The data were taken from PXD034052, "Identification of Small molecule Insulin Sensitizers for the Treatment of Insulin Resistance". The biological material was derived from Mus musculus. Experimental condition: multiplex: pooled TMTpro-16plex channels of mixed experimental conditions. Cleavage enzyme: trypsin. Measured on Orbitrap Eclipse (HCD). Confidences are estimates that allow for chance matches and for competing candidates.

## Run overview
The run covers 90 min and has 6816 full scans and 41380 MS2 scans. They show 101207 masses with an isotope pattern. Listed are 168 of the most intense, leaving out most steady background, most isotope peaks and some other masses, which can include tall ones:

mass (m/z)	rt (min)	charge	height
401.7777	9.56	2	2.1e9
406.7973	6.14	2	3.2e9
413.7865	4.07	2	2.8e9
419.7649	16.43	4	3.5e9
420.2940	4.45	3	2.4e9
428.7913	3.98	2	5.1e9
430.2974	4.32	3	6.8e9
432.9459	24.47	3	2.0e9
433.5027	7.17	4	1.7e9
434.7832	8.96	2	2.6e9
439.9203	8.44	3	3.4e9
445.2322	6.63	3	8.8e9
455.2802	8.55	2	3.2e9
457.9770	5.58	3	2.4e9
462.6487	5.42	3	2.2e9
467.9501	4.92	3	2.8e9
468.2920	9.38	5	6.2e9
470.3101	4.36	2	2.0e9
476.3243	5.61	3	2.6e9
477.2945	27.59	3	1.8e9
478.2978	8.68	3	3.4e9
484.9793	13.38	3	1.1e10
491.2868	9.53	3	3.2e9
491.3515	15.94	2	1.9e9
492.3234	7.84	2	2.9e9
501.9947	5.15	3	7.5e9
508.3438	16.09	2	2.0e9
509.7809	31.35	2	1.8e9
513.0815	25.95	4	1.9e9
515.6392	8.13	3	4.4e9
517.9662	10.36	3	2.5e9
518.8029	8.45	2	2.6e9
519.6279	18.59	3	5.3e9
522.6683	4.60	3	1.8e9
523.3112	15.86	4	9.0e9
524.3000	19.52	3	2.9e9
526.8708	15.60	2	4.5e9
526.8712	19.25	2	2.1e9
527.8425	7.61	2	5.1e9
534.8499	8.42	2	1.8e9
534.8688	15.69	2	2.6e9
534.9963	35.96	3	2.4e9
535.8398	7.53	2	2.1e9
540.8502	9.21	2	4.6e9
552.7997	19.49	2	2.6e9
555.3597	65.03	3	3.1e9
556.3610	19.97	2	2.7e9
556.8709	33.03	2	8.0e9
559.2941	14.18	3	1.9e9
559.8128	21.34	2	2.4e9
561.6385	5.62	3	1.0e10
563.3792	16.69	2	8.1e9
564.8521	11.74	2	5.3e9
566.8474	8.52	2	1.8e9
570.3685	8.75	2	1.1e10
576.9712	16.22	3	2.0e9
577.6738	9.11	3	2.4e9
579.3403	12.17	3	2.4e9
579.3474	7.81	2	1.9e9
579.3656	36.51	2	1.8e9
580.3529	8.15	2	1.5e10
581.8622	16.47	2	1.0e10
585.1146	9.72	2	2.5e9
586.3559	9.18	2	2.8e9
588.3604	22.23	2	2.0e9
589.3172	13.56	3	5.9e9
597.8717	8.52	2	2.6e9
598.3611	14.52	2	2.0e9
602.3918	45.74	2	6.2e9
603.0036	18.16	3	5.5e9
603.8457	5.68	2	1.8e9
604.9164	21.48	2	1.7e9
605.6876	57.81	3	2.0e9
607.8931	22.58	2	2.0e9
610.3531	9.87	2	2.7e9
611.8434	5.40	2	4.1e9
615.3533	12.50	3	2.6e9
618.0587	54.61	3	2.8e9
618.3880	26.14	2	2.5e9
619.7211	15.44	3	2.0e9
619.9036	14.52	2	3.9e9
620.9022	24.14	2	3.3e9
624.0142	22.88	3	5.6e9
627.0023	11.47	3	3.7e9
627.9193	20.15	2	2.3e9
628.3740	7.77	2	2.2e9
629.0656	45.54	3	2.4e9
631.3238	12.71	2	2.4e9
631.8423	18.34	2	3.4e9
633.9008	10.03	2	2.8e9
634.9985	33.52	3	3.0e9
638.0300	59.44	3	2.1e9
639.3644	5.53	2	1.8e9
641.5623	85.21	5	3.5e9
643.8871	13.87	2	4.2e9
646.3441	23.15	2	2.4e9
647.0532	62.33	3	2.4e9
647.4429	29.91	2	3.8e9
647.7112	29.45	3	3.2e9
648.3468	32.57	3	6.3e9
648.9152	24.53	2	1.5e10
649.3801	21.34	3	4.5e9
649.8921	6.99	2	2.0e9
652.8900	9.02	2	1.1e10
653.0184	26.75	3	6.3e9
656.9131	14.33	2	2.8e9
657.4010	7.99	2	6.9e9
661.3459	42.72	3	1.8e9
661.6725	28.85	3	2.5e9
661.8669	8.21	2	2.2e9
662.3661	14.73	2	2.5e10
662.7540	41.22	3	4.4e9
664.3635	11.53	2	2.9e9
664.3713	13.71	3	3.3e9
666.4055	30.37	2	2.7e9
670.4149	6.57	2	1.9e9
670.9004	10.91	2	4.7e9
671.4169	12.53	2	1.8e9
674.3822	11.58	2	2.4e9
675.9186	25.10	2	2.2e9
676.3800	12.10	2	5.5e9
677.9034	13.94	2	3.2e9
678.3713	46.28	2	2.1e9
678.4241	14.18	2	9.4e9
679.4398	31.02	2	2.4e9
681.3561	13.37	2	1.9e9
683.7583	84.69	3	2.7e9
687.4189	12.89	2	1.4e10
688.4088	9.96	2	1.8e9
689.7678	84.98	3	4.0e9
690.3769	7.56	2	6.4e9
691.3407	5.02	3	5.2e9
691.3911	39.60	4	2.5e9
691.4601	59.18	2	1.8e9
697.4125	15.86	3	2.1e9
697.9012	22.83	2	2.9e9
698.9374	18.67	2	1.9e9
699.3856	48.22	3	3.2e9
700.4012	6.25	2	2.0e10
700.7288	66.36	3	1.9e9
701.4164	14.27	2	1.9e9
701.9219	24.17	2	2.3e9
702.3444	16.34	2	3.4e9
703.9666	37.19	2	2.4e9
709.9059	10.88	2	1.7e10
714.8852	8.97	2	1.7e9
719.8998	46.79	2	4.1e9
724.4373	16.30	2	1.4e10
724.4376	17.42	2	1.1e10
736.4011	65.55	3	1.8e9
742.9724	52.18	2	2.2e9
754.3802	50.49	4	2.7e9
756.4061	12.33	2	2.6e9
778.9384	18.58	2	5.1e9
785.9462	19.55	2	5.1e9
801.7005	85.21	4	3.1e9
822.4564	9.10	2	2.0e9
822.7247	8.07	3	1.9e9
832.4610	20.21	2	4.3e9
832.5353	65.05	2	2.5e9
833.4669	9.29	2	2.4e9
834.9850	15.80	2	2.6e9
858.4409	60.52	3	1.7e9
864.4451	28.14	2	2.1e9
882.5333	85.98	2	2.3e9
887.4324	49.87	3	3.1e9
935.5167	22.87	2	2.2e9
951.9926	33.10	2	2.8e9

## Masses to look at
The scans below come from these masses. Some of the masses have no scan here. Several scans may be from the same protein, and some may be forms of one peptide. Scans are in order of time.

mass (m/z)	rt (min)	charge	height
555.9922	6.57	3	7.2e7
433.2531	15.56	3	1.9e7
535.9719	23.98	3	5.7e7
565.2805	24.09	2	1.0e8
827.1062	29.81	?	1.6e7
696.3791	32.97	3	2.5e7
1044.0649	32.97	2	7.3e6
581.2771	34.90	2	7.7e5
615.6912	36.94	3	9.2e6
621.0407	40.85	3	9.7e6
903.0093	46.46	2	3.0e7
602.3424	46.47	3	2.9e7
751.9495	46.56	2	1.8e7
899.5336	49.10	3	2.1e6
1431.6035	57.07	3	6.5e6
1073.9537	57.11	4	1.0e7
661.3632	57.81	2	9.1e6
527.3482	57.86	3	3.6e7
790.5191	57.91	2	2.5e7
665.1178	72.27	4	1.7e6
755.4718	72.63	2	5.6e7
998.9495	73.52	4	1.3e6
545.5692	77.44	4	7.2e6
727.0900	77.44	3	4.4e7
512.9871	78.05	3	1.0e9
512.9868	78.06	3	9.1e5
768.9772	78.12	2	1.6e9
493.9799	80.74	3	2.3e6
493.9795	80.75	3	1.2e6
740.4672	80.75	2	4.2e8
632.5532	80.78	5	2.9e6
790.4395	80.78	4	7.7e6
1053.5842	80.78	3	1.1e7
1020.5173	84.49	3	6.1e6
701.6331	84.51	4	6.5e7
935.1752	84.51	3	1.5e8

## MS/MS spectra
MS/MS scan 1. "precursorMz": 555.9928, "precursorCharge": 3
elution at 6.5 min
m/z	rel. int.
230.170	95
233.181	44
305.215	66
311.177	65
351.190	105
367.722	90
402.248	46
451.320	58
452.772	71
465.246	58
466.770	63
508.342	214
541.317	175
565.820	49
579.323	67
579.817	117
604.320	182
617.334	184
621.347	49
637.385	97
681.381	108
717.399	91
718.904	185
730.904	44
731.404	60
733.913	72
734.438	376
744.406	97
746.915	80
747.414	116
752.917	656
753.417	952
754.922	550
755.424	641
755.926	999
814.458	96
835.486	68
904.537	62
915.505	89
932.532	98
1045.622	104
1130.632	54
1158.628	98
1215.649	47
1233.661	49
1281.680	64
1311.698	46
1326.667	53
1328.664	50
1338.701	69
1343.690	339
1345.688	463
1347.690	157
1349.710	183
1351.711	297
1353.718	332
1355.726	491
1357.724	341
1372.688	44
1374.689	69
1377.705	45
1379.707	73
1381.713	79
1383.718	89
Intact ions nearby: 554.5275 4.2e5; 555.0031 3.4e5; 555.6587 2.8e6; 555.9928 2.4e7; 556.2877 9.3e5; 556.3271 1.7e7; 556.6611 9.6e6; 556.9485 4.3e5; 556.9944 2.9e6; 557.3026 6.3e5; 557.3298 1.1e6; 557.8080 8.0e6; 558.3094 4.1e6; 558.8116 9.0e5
Fragment ions:
y1	451.320
y2	508.342
y3	637.385
y4	734.438
y4 2+	367.722
y5	835.486
y7	1045.622
b1	465.246
b2	621.347
b2 2+	311.177
b5	932.532
b5 2+	466.770
b7	1158.628
b7 2+	579.817
b8	1215.649
b2-NH3	604.320
b3-NH3 2+	351.190
b4-NH3	814.458
b5-NH3	915.505
a5	904.537
a7	1130.632
whole tag	305.215
Sequence: [TMTpro]-C[Carbamidomethyl]RPLTPEGK[TMTpro] (99%)

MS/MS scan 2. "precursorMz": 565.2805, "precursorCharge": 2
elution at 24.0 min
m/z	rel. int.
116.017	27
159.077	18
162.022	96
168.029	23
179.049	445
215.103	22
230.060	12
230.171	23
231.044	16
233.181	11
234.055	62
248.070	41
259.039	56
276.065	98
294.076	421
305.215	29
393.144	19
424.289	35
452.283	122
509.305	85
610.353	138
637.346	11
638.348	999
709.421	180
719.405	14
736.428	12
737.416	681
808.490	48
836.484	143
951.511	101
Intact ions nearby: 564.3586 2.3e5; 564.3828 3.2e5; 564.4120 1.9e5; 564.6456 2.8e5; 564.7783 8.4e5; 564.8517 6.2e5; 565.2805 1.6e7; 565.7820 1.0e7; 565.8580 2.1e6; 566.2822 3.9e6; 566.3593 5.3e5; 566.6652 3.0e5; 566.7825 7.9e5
Fragment ions:
y1	179.049
y2	294.076
y3	393.144
b1	452.283
b2	509.305
b3	638.348
b4	737.416
b5	836.484
b6	951.511
y2-H2O	276.065
b4-H2O	719.405
a1	424.289
a3	610.353
a4	709.421
a5	808.490
internal VD	215.103
whole tag	305.215
Sequence: [TMTpro]-FGEVVDC[Carbamidomethyl] (99%)

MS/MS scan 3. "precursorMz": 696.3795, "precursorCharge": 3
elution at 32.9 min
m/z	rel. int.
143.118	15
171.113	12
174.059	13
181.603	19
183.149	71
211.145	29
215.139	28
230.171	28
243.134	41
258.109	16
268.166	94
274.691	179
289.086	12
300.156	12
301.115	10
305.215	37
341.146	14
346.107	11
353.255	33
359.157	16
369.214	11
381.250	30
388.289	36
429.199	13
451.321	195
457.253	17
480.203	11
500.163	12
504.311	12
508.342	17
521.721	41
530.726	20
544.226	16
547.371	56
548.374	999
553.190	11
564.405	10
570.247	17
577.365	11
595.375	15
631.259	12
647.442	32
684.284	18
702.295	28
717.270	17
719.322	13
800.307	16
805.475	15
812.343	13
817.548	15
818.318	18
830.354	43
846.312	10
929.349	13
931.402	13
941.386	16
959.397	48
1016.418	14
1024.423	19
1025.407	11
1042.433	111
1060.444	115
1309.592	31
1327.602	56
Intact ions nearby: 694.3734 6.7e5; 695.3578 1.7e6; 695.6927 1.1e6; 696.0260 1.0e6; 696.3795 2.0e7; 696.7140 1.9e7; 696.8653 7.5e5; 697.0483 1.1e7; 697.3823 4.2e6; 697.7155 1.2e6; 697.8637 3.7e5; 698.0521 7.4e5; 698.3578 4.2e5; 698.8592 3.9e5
Fragment ions:
y1	451.321
y2	548.374
y2 2+	274.691
y3	647.442
y5	817.548
b2	243.134
b3	300.156
b4	429.199
b5	544.226
b6	631.259
b7	702.295
b8	830.354
b9	959.397
b10	1060.444
b13	1327.602
b7-H2O	684.284
b8-H2O	812.343
b9-H2O	941.386
b10-H2O	1042.433
b13-H2O	1309.592
a2	215.139
a9	931.402
internal IG-CO	143.118
internal IG	171.113
internal PI-CO	183.149
internal PI	211.145
internal QE	258.109
internal PIG	268.166
internal QET-H2O	341.146
internal QET	359.157
internal TPIG	369.214
internal PIGL	381.250
whole tag	305.215
Sequence: LEGEDSAQETPIGLVPK[TMTpro] (99%)

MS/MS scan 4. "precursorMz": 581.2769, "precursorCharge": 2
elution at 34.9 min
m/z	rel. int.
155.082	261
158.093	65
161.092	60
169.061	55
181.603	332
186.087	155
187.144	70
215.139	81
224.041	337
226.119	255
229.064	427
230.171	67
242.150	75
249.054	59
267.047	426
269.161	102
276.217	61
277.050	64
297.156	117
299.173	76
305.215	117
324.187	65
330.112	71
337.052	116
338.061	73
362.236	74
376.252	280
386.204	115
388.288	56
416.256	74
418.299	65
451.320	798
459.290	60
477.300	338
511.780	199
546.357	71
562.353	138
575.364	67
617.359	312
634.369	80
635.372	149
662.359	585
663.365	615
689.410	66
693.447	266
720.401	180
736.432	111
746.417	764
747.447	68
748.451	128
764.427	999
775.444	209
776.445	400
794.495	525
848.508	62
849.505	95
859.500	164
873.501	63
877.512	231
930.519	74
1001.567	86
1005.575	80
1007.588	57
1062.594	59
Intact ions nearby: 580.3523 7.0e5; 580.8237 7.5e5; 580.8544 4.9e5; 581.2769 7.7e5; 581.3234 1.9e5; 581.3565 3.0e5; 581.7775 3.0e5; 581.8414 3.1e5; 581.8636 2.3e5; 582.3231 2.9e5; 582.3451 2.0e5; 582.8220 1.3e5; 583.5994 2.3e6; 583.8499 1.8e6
Fragment ions: none made
Sequence: none found

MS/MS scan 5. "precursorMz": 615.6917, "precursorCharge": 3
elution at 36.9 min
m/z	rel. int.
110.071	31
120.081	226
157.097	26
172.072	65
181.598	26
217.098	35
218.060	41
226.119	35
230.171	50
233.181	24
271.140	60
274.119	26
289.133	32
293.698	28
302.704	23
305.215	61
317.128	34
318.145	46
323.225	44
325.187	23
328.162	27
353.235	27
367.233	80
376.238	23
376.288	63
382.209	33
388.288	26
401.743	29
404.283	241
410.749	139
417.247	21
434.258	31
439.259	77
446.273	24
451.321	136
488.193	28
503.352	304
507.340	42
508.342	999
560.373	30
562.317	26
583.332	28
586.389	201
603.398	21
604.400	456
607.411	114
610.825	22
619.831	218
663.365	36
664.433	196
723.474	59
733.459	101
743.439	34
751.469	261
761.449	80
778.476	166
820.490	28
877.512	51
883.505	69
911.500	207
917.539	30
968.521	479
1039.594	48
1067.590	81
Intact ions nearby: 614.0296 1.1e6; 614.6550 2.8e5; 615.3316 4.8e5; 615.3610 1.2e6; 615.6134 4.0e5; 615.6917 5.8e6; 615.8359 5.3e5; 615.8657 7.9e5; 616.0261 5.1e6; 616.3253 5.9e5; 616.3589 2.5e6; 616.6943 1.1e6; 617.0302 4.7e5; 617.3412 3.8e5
Fragment ions:
y1	451.321
y2	508.342
y3	607.411
y4	664.433
y5	778.476
b1	404.283
b2	503.352
b3	604.400
b4	751.469
b5	911.500
b6	968.521
b7	1067.590
y5-NH3	761.449
y7-NH3	917.539
b3-H2O	586.389
b4-H2O	733.459
a1	376.288
a4	723.474
a5	883.505
a7	1039.594
internal GV	157.097
internal NG	172.072
internal C[Carbamidomethyl]G	218.060
internal GVN	271.140
internal C[Carbamidomethyl]GV	317.128
internal GVNG	328.162
imm(F)	120.081
whole tag	305.215
Sequence: [TMTpro]-VVTFC[Carbamidomethyl]GVNGVGK[TMTpro] (99%)

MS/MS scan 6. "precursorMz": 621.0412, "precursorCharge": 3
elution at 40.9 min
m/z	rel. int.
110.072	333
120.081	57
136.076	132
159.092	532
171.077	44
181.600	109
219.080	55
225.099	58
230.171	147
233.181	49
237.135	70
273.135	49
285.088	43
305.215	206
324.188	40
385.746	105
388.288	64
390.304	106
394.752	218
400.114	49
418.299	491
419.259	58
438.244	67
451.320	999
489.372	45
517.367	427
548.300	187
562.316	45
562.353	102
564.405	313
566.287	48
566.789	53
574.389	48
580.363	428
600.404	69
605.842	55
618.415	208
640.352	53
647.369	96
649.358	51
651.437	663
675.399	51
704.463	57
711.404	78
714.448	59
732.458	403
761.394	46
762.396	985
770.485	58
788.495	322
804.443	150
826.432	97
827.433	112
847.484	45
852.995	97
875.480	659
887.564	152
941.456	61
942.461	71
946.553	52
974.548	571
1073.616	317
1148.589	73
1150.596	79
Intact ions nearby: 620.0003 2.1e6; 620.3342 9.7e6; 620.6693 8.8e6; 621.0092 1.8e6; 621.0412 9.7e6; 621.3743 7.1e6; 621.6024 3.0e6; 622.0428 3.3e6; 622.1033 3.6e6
Fragment ions:
y1	451.320
y2	564.405
y3	651.437
y4	788.495
y4 2+	394.752
y5	887.564
b1	419.259
b2	548.300
b3	647.369
b4	762.396
b5	875.480
b6	974.548
b7	1073.616
b8 2+	605.842
b9 2+	649.358
y4-H2O	770.485
y4-H2O 2+	385.746
b9-H2O 2+	640.352
a5	847.484
a6	946.553
internal HS	225.099
internal VH	237.135
imm(H)	110.072
whole tag	305.215
Sequence: [TMTpro]-NEVDLVVHSLK[TMTpro] (99%)

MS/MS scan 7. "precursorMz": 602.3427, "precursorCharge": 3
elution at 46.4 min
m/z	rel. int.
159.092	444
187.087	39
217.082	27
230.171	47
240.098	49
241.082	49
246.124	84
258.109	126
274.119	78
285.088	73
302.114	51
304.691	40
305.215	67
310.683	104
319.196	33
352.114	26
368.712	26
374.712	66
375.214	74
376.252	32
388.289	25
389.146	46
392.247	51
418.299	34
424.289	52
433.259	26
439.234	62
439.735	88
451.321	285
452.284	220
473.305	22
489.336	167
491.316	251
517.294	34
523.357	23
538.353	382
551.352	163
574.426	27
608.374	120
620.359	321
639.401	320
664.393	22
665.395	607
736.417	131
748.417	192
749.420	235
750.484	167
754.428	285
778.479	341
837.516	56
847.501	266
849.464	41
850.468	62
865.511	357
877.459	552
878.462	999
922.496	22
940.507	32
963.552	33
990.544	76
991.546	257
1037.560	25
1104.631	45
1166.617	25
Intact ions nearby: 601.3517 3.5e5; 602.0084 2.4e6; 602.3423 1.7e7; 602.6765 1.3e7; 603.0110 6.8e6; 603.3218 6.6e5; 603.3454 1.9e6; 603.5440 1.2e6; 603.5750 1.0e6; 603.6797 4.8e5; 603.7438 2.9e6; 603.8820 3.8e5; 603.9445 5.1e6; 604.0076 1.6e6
Fragment ions:
y1	451.321
y2	538.353
y3	639.401
y4	754.428
y5	940.507
b1	452.284
b2	551.352
b3	608.374
b4	665.395
b5	778.479
b6	865.511
b8	1166.617
y4-H2O	736.417
y4-H2O 2+	368.712
y5-H2O	922.496
b6-H2O	847.501
a1	424.289
a2	523.357
a5	750.484
a6	837.516
internal DT	217.082
internal SW-CO	246.124
internal SW	274.119
internal WD	302.114
internal SWD	389.146
imm(W)	159.092
whole tag	305.215
Sequence: [TMTpro]-FVGGLSWDTSK[TMTpro] (99%)

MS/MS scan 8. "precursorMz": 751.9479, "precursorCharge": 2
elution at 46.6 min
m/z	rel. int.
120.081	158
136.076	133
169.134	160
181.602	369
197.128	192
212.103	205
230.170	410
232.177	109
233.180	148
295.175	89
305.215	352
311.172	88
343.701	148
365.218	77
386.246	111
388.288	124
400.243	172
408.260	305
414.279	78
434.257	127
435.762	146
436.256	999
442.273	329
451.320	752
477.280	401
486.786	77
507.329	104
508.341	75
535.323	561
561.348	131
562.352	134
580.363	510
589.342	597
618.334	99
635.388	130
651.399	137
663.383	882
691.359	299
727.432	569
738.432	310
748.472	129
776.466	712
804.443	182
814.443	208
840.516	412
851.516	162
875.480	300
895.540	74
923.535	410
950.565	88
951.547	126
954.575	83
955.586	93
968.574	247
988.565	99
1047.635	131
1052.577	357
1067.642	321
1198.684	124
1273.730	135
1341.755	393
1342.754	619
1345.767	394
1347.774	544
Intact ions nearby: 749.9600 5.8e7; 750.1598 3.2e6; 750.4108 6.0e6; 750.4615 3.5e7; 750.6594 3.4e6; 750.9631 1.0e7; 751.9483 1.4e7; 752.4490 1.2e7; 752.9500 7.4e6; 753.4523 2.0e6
Fragment ions:
y1	451.320
y2	580.363
y3	727.432
y4	840.516
y5	968.574
y6	1067.642
b1	436.256
b2	535.323
b3	663.383
b4	776.466
b5	923.535
b6	1052.577
y2-H2O	562.352
y5-H2O	950.565
y5-NH3	951.547
a1	408.260
a2	507.329
a3	635.388
a4	748.472
a5	895.540
imm(F)	120.081
whole tag	305.215
Sequence: [TMTpro]-MVQLFEK[TMTpro] (99%)

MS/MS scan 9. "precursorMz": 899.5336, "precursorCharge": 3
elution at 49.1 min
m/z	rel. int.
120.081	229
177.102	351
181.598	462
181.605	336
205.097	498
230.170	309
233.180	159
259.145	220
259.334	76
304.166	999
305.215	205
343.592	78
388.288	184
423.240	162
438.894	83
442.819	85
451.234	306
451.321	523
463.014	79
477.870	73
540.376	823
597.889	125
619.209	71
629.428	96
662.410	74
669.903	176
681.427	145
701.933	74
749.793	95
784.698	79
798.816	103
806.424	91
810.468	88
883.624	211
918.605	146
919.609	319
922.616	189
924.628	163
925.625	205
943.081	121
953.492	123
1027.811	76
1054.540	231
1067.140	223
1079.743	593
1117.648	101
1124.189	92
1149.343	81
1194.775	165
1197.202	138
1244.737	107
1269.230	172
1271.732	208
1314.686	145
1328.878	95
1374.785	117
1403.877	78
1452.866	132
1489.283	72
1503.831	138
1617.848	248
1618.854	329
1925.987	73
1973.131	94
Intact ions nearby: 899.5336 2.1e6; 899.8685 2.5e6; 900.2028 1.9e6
Fragment ions:
y1	451.321
y2	883.624
y4	1079.743
y4 2+	540.376
y5	1194.775
y5 2+	597.889
y6 2+	662.410
y7	1452.866
y8 2+	943.081
y10 2+	1067.140
b2	205.097
b3	304.166
b4	451.234
b8	1244.737
b11	1617.848
a2	177.102
a4	423.240
internal PVK[TMTpro]	629.428
internal TFK[TMTpro]	681.427
internal K[TMTpro]EED	806.424
internal TFK[TMTpro]E	810.468
imm(F)	120.081
whole tag	305.215
b11 isotope	1618.854
Sequence: GFVFITFK[TMTpro]EEDPVK[TMTpro]K[TMTpro] (99%)

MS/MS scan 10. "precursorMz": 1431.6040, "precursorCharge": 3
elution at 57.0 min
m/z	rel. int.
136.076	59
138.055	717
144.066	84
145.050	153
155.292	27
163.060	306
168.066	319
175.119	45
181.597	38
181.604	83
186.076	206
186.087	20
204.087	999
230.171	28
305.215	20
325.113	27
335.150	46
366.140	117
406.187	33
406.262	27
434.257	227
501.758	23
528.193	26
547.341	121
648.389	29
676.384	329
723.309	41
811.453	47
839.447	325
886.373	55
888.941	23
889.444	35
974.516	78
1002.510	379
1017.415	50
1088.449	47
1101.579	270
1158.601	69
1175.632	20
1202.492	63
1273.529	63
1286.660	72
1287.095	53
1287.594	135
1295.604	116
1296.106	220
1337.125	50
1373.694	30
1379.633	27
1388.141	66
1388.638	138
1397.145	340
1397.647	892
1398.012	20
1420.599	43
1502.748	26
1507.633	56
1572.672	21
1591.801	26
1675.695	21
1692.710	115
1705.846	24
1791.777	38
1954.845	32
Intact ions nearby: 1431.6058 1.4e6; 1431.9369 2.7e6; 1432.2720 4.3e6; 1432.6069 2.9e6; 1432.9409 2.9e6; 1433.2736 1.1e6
Fragment ions:
y1	175.119
y2	335.150
y3	406.187
b1	434.257
b2	547.341
b3	676.384
b4	839.447
a1	406.262
a3	648.389
a4	811.453
HexNAc fragment oxonium	138.055
HexNAc fragment oxonium	144.066
HexNAc-2H2O oxonium	168.066
HexNAc-H2O oxonium	186.076
HexNAc oxonium	204.087
HexHexNAc oxonium	366.140
Hex2HexNAc oxonium	528.193
Y0 2+	1295.604
Y1 2+	1397.145
internal GQ	186.087
imm(Y)	136.076
whole tag	305.215
Y0 2+ isotope	1296.106
Y1 2+ isotope	1397.647
Sequence: [TMTpro]-ELEYFVGQSFANAM[Oxidation]YN[Glycan:HexNAc2Hex8]AC[Carbamidomethyl]R (90%)

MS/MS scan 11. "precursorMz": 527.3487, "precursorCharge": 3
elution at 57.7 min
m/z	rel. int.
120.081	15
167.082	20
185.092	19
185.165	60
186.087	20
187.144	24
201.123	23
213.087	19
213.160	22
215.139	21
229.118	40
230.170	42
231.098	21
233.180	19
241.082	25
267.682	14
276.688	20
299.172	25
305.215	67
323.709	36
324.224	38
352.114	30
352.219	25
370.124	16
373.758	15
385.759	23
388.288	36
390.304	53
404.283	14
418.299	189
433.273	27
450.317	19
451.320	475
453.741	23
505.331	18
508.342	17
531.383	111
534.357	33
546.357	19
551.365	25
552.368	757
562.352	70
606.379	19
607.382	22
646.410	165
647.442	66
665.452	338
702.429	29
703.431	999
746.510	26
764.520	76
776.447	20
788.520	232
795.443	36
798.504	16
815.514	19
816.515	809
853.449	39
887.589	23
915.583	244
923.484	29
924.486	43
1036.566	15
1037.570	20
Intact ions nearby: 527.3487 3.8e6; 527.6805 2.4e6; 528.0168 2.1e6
Fragment ions:
y1	451.320
y2	552.368
y2 2+	276.688
y3	665.452
y4	764.520
b1	418.299
b2	531.383
b3	646.410
b4	703.431
b5	816.515
b6	915.583
y2-H2O	534.357
y2-H2O 2+	267.682
y3-H2O	647.442
y3-H2O 2+	324.224
y4-H2O	746.510
y4-H2O 2+	373.758
b5-H2O	798.504
a1	390.304
a5	788.520
a6	887.589
internal IV-CO	185.165
internal LT-CO	187.144
internal ID-CO	201.123
internal IV	213.160
internal LT	215.139
internal ID	229.118
whole tag	305.215
Sequence: [TMTpro]-LIDGIVLTK[TMTpro] (99%)

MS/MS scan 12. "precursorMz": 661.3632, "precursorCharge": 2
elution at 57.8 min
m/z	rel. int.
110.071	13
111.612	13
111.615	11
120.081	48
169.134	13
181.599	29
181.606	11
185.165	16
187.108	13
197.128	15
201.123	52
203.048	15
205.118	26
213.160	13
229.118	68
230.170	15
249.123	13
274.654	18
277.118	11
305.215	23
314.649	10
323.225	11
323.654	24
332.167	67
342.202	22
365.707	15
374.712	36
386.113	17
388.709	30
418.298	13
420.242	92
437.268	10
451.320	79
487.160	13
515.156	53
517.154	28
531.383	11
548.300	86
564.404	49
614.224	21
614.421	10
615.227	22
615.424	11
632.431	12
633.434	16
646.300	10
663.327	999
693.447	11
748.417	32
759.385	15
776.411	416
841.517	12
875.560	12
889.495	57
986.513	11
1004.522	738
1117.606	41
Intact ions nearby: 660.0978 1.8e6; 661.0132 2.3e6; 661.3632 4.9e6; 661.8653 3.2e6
Fragment ions:
y2	205.118
b1	420.242
b2	548.300
b3	663.327
b4	776.411
b5	889.495
b6	1004.522
b7	1117.606
y2-H2O	187.108
b3-NH3	646.300
b4-NH3	759.385
b6-H2O	986.513
a4	748.417
internal LV-CO	185.165
internal DI-CO	201.123
internal LV	213.160
internal DI	229.118
internal DIL	342.202
whole tag	305.215
Sequence: [TMTpro]-DQDILDLVS (99%)

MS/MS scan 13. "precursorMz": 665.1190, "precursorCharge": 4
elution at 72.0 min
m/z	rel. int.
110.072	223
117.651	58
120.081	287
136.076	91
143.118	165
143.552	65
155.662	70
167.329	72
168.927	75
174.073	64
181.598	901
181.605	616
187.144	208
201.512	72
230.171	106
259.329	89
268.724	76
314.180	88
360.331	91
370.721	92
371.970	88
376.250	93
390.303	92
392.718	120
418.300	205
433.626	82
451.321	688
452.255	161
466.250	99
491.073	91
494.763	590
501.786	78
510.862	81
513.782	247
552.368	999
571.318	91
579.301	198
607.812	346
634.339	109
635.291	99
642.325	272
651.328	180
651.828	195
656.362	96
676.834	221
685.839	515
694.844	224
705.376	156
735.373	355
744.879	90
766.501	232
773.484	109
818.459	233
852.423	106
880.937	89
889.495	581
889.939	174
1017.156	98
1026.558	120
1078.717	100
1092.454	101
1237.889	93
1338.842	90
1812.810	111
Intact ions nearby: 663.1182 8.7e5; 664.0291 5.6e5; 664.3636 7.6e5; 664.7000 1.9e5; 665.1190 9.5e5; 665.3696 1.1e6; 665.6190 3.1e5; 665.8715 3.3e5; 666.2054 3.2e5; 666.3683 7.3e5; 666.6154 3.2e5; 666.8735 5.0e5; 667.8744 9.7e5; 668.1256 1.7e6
Fragment ions:
y1	451.321
y2	552.368
y4	766.501
b1	376.250
b3	634.339
b4	705.376
b5	818.459
b6	889.495
b7	1026.558
b7 2+	513.782
b8 2+	579.301
b9 2+	607.812
b10 2+	651.328
b11 2+	694.844
b15 2+	889.939
b10-H2O 2+	642.325
b11-H2O 2+	685.839
b12-H2O 2+	735.373
b14-H2O 2+	852.423
b15-H2O 2+	880.937
imm(H)	110.072
imm(F)	120.081
b10 2+ isotope	651.828
Sequence: [TMTpro]-AEEALAHMGSSVFSGITLTK[TMTpro] (99%)

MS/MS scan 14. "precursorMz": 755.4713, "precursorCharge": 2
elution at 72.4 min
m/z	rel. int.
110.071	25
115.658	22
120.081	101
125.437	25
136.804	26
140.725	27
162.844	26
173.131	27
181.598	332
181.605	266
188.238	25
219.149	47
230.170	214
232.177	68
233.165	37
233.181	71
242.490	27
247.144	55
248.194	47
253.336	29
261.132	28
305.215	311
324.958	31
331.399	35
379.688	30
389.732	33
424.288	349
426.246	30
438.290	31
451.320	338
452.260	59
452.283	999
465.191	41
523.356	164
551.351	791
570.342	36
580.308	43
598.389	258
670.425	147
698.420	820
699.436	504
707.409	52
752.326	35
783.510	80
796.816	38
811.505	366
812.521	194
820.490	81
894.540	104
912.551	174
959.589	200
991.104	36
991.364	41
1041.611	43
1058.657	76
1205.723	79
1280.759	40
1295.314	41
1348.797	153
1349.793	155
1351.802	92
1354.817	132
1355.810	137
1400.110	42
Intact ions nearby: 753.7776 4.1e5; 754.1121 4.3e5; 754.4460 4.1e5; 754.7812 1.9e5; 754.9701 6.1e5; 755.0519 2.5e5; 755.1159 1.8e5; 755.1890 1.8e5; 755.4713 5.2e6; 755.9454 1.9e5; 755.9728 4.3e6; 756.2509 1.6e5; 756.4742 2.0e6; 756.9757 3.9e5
Fragment ions:
y1	451.320
y2	598.389
y3	699.436
y4	812.521
y5	959.589
y6	1058.657
b1	452.283
b2	551.351
b3	698.420
b4	811.505
b5	912.551
b5-H2O	894.540
b6-H2O	1041.611
a1	424.288
a2	523.356
a3	670.425
a4	783.510
internal VF-CO	219.149
internal VF	247.144
imm(F)	120.081
whole tag	305.215
Sequence: [TMTpro]-FVFITFK[TMTpro] (99%)

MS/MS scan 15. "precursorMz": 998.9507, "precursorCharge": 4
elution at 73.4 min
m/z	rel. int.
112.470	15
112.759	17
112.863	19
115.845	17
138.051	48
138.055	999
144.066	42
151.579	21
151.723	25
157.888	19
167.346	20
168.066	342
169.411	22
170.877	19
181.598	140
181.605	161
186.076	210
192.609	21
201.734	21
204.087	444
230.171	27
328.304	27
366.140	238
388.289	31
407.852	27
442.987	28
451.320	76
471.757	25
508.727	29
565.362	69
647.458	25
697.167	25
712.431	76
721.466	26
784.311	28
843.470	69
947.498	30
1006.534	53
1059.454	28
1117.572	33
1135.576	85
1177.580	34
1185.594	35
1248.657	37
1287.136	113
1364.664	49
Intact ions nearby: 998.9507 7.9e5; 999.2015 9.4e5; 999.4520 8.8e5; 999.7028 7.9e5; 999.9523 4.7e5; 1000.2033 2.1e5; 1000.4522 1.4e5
Fragment ions:
y1	451.320
y2	565.362
y3	712.431
y4	843.470
y5	1006.534
y6	1135.576
y7	1248.657
b9	1364.664
y6-H2O	1117.572
HexNAc fragment oxonium	138.055
HexNAc fragment oxonium	144.066
HexNAc-2H2O oxonium	168.066
HexNAc-H2O oxonium	186.076
HexNAc oxonium	204.087
HexHexNAc oxonium	366.140
Y0 2+	1185.594
Y1 2+	1287.136
Sequence: [TMTpro]-AC[Carbamidomethyl]N[Glycan:HexNAc4Hex5]ATNWIEYMFNK[TMTpro] (90%)

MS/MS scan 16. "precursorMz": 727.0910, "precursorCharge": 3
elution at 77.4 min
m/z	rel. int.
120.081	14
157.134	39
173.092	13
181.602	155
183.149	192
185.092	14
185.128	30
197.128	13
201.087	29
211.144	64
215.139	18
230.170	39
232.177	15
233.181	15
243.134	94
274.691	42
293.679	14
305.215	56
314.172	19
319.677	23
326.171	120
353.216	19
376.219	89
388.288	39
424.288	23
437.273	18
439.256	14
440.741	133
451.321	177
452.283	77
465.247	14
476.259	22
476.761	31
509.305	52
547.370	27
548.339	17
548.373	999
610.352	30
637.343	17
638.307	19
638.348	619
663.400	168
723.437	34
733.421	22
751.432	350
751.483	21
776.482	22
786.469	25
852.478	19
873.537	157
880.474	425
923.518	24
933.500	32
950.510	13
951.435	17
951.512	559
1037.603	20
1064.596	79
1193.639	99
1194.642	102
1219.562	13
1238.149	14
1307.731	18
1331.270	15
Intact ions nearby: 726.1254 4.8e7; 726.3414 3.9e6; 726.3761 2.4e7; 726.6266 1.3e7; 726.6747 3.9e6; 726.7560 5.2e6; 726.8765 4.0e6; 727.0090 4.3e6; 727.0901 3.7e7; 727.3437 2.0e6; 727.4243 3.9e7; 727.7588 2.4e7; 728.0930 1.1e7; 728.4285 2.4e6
Fragment ions:
y1	451.321
y2	548.373
y2 2+	274.691
y3	663.400
y4	776.482
y5	873.537
y5 2+	437.273
b1	452.283
b2	509.305
b3	638.348
b4	751.432
b5	880.474
b6	951.512
b7	1064.596
b8	1193.639
b4-H2O	733.421
b6-H2O	933.500
a1	424.288
a3	610.352
a4	723.437
a5	852.478
a6	923.518
internal AI-CO	157.134
internal EA-CO	173.092
internal LP-CO	183.149
internal AI	185.128
internal EA	201.087
internal LP	211.144
internal EI-CO	215.139
internal EI	243.134
internal IEA	314.172
internal PID	326.171
internal LPID	439.256
imm(F)	120.081
whole tag	305.215
b8 isotope	1194.642
Sequence: [TMTpro]-FGEIEAIELPIDPK[TMTpro] (99%)

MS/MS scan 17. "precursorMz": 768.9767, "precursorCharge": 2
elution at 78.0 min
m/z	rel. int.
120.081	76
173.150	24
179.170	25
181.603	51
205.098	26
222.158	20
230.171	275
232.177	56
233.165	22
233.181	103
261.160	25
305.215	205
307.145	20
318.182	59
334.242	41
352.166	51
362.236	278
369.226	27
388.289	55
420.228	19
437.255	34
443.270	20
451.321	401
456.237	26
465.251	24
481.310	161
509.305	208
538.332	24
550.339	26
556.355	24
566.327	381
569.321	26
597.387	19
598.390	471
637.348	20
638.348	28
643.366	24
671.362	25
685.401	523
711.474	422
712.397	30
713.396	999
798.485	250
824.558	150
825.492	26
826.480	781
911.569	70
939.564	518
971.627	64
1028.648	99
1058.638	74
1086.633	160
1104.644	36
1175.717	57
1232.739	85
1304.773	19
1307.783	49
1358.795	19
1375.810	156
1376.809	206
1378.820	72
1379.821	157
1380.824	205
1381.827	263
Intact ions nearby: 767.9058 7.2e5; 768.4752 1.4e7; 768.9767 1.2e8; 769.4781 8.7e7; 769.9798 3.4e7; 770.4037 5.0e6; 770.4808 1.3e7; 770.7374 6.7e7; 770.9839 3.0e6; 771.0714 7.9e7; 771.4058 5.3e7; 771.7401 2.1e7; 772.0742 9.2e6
Fragment ions:
y1	451.321
y2	598.390
y3	711.474
y4	824.558
y5	971.627
y6	1028.648
y7	1175.717
b1	362.236
b2	509.305
b3	566.327
b4	713.396
b5	826.480
b6	939.564
b7	1086.633
a1	334.242
a2	481.310
a3	538.332
a4	685.401
a5	798.485
a6	911.569
a7	1058.638
internal FG	205.098
internal FI-CO	233.165
internal FI	261.160
internal GFI	318.182
internal FGF	352.166
internal FGFI	465.251
imm(F)	120.081
whole tag	305.215
Sequence: [TMTpro]-GFGFILFK[TMTpro] (99%)

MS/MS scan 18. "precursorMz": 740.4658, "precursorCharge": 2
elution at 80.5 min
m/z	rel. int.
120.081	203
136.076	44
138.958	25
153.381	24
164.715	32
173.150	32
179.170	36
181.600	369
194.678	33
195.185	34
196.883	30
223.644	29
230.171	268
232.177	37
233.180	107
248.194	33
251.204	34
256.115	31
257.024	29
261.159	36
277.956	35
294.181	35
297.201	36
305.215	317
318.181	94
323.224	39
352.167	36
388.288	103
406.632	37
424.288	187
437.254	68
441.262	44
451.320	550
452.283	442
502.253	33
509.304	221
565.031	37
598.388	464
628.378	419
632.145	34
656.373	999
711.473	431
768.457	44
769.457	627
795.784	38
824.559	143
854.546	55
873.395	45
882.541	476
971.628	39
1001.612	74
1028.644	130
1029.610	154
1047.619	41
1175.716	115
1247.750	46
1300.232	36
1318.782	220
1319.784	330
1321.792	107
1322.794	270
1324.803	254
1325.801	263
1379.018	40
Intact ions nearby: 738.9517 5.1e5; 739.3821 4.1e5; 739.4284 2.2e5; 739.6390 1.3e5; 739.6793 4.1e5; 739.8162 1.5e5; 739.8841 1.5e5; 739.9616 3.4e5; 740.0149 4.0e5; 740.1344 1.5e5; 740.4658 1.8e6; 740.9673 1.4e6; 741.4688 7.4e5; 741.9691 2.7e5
Against scan 17, the neutral mass is about 57.02 Da lighter. The peaks in common include scan 17's y1, y2, y3, y4, y5 and y6. Moved by the same mass: that scan's b2 to 452.283 (b1 here), b3 to 509.304 (b2 here), b4 to 656.373 (b3 here), b5 to 769.457 (b4 here), b6 to 882.541 (b5 here).
Fragment ions:
y1	451.320
y2	598.388
y3	711.473
y4	824.559
y5	971.628
y6	1028.644
b1	452.283
b2	509.304
b3	656.373
b4	769.457
b5	882.541
b6	1029.610
a1	424.288
a3	628.378
a5	854.546
a6	1001.612
internal FI	261.159
internal GFI	318.181
imm(F)	120.081
whole tag	305.215
Sequence: [TMTpro]-FGFILFK[TMTpro] (99%)

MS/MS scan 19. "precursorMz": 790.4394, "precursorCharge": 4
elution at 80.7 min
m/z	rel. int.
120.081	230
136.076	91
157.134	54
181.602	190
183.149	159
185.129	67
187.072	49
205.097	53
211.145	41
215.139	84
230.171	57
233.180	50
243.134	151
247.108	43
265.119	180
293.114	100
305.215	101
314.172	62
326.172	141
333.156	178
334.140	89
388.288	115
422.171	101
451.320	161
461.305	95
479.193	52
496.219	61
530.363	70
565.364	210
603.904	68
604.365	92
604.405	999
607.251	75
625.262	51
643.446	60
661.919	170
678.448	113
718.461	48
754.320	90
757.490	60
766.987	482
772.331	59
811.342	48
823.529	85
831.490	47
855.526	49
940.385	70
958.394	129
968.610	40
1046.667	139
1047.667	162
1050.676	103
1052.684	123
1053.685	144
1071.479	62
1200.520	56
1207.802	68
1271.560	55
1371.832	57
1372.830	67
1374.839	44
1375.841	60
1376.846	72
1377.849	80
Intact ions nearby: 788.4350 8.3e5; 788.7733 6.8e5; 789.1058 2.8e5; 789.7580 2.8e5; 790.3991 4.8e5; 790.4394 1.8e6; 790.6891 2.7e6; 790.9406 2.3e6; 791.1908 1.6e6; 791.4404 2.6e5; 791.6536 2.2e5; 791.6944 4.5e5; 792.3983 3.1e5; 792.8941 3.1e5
Fragment ions:
y1	451.320
y2	565.364
y3	678.448
y5	1207.802
y5 2+	604.405
y6 2+	661.919
y7 2+	718.461
y8 2+	766.987
y9 2+	823.529
b2	293.114
b5	625.262
b6	772.331
b8	958.394
b9	1071.479
b10	1200.520
b11	1271.560
b3-H2O	422.171
b4-H2O	479.193
b5-H2O	607.251
b6-H2O	754.320
b7-H2O	811.342
b8-H2O	940.385
a2	265.119
internal AI-CO	157.134
internal LP-CO	183.149
internal AI	185.129
internal GE	187.072
internal FG	205.097
internal LP	211.145
internal EI-CO	215.139
internal EI	243.134
internal IEA	314.172
internal PID	326.172
internal FGQ	333.156
internal FGE	334.140
internal YFGQ	496.219
internal PK[TMTpro]	530.363
internal PK[TMTpro]L	643.446
internal PK[TMTpro]LN	757.490
internal PIDPK[TMTpro]	855.526
internal PIDPK[TMTpro]L	968.610
imm(F)	120.081
imm(Y)	136.076
whole tag	305.215
Sequence: EYFGQFGEIEAIELPIDPK[TMTpro]LNK[TMTpro] (99%)

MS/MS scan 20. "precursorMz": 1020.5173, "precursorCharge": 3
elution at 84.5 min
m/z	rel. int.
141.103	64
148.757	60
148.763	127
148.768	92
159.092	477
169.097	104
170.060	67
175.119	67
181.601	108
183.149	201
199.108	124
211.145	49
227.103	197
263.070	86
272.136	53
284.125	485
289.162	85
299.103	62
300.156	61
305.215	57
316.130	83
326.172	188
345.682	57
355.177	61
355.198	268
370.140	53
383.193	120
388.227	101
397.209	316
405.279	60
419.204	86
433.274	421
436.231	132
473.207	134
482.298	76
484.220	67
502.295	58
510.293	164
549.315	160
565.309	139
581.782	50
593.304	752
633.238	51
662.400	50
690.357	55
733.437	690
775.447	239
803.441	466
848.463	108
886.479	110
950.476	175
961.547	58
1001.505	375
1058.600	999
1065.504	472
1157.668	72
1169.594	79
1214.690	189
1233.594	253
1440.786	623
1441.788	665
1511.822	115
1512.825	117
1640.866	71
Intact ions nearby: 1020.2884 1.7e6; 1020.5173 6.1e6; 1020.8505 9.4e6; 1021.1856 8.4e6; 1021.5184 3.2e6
Fragment ions:
y1	175.119
y3	289.162
y4	436.231
y5	549.315
y6	662.400
y7	733.437
y8	848.463
y9	961.547
y10	1058.600
y11	1157.668
y12	1214.690
y14	1440.786
y15	1511.822
y16	1640.866
b1	433.274
b2	593.304
b3	690.357
b4	803.441
b5	950.476
b6	1065.504
b8	1233.594
y3-NH3	272.136
y4-NH3	419.204
b5-CH4SO	886.479
b6-CH4SO	1001.505
b8-CH4SO	1169.594
a1	405.279
a2	565.309
a4	775.447
internal PA-CO	141.103
internal PA	169.097
internal PI-CO	183.149
internal PE-CO	199.108
internal PI	211.145
internal PE	227.103
internal M[Oxidation]D	263.070
internal DPA	284.125
internal IDA	300.156
internal WE	316.130
internal PID	326.172
internal PAW	355.177
internal PEGV	383.193
internal PIDA	397.209
internal PIM[Oxidation]D	473.207
internal PAWE	484.220
internal PIDAI	510.293
imm(W)	159.092
whole tag	305.215
y14 isotope	1441.788
y15 isotope	1512.825
Sequence: [TMTpro]-QC[Carbamidomethyl]PIM[Oxidation]DPAWEAPEGVPIDAIIFGGR (99%)

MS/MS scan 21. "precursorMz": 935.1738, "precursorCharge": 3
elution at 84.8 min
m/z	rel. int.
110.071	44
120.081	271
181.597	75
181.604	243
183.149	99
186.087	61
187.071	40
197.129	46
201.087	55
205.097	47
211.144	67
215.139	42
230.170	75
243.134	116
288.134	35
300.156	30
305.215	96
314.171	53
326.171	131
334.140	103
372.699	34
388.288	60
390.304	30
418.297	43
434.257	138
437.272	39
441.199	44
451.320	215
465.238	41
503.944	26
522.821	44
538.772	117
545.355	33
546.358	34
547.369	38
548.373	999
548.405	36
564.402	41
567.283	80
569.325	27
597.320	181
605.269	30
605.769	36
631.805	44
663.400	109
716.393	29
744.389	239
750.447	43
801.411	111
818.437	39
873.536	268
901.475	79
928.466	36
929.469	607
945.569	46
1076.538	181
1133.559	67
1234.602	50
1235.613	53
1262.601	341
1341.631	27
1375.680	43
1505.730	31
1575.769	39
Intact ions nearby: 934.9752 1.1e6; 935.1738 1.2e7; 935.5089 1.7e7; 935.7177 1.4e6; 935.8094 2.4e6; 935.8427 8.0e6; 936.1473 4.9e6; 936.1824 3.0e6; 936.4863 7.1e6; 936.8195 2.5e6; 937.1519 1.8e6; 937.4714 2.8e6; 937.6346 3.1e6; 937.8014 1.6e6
Against scan 16, this peptide measures about 624.25 Da heavier. Shared peaks include scan 16's y1, y2, y3, y5 and y5 2+. Shifted by that mass: that scan's b1 to 1076.538 (b6 here), b2 to 1133.559 (b7 here), b3 to 1262.601 (b8 here), b4 to 1375.680 (b9 here), b6 to 1575.769 (b11 here).
Fragment ions:
y1	451.320
y2	548.373
y3	663.400
y5	873.536
y5 2+	437.272
b1	434.257
b2	597.320
b3	744.389
b4	801.411
b5	929.469
b6	1076.538
b7	1133.559
b8	1262.601
b9	1375.680
b11	1575.769
a2	569.325
a3	716.393
a5	901.475
a8	1234.602
internal LP-CO	183.149
internal GQ	186.087
internal GE	187.071
internal EA	201.087
internal FG	205.097
internal LP	211.144
internal EI-CO	215.139
internal EI	243.134
internal GEI	300.156
internal IEA	314.171
internal PID	326.171
internal FGE	334.140
imm(F)	120.081
whole tag	305.215
a8 isotope	1235.613
Sequence: [TMTpro]-EYFGQFGEIEAIELPIDPK[TMTpro] (99%)

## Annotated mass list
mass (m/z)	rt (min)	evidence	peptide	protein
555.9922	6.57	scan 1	[TMTpro]-C[Carbamidomethyl]RPLTPEGK[TMTpro]	Npc1
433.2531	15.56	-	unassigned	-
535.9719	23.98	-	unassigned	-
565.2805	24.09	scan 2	[TMTpro]-FGEVVDC[Carbamidomethyl]	Hnrnpab (or a close relative)
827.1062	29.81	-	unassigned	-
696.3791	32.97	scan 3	LEGEDSAQETPIGLVPK[TMTpro]	Pck2
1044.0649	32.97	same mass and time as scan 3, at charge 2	LEGEDSAQETPIGLVPK[TMTpro]	Pck2
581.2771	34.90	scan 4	unassigned	-
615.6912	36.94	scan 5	[TMTpro]-VVTFC[Carbamidomethyl]GVNGVGK[TMTpro]	Srpra
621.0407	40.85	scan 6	[TMTpro]-NEVDLVVHSLK[TMTpro]	Hmbs
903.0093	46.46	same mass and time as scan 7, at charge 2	[TMTpro]-FVGGLSWDTSK[TMTpro]	Hnrnpab
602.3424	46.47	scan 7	[TMTpro]-FVGGLSWDTSK[TMTpro]	Hnrnpab
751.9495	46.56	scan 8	[TMTpro]-MVQLFEK[TMTpro]	Srpra
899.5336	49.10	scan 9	GFVFITFK[TMTpro]EEDPVK[TMTpro]K[TMTpro]	Hnrnpab
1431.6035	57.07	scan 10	[TMTpro]-ELEYFVGQSFANAM[Oxidation]YN[Glycan:HexNAc2Hex8]AC[Carbamidomethyl]R	Npc1
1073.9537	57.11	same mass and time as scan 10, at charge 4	[TMTpro]-ELEYFVGQSFANAM[Oxidation]YN[Glycan:HexNAc2Hex8]AC[Carbamidomethyl]R	Npc1
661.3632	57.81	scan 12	[TMTpro]-DQDILDLVS	Hmbs
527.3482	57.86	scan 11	[TMTpro]-LIDGIVLTK[TMTpro]	Srpra
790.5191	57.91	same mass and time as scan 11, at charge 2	[TMTpro]-LIDGIVLTK[TMTpro]	Srpra
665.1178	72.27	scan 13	[TMTpro]-AEEALAHMGSSVFSGITLTK[TMTpro]	Npc1
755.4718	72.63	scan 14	[TMTpro]-FVFITFK[TMTpro]	Hnrnpab
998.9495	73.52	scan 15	[TMTpro]-AC[Carbamidomethyl]N[Glycan:HexNAc4Hex5]ATNWIEYMFNK[TMTpro]	Npc1
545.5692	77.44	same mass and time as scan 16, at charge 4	[TMTpro]-FGEIEAIELPIDPK[TMTpro]	Hnrnpab
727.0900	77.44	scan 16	[TMTpro]-FGEIEAIELPIDPK[TMTpro]	Hnrnpab
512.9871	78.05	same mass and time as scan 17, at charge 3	[TMTpro]-GFGFILFK[TMTpro]	Hnrnpab
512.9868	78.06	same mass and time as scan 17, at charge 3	[TMTpro]-GFGFILFK[TMTpro]	Hnrnpab
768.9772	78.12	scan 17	[TMTpro]-GFGFILFK[TMTpro]	Hnrnpab
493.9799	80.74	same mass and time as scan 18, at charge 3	[TMTpro]-FGFILFK[TMTpro]	Hnrnpab
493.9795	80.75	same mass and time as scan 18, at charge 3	[TMTpro]-FGFILFK[TMTpro]	Hnrnpab
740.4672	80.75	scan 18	[TMTpro]-FGFILFK[TMTpro]	Hnrnpab
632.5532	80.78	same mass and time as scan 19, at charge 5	EYFGQFGEIEAIELPIDPK[TMTpro]LNK[TMTpro]	Hnrnpab
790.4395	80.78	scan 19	EYFGQFGEIEAIELPIDPK[TMTpro]LNK[TMTpro]	Hnrnpab
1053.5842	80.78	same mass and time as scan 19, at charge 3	EYFGQFGEIEAIELPIDPK[TMTpro]LNK[TMTpro]	Hnrnpab
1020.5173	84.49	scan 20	[TMTpro]-QC[Carbamidomethyl]PIM[Oxidation]DPAWEAPEGVPIDAIIFGGR	Pck2
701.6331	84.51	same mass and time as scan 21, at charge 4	[TMTpro]-EYFGQFGEIEAIELPIDPK[TMTpro]	Hnrnpab
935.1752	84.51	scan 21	[TMTpro]-EYFGQFGEIEAIELPIDPK[TMTpro]	Hnrnpab

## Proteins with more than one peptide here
- Scans 1, 10, 13 and 15: 4 peptides of NPC intracellular cholesterol transporter 1 (Npc1, O35604). These scans cover residues 143-161, 183-196, 979-987 and 1186-1205 of its 1277 residues.
- Scans 2, 7, 9, 14, 16, 17, 18, 19 and 21: 9 peptides of Heterogeneous nuclear ribonucleoprotein A/B (Hnrnpab, Q99020). These scans cover residues 78-88, 98-104, 117-124, 177-198 and 201-215 of its 285 residues. 1 of the peptides could also come from a close relative.
- Scans 3 and 20: 2 peptides of Phosphoenolpyruvate carboxykinase [GTP], mitochondrial (Pck2, Q8BH04). These scans cover residues 430-454 and 562-578 of its 640 residues.
- Scans 5, 8 and 11: 3 peptides of Signal recognition particle receptor subunit alpha (Srpra, Q9DBG7). These scans cover residues 418-429, 484-490 and 579-587 of its 636 residues.
- Scans 6 and 12: 2 peptides of Porphobilinogen deaminase (Hmbs, P22907). These scans cover residues 88-98 and 228-236 of its 361 residues.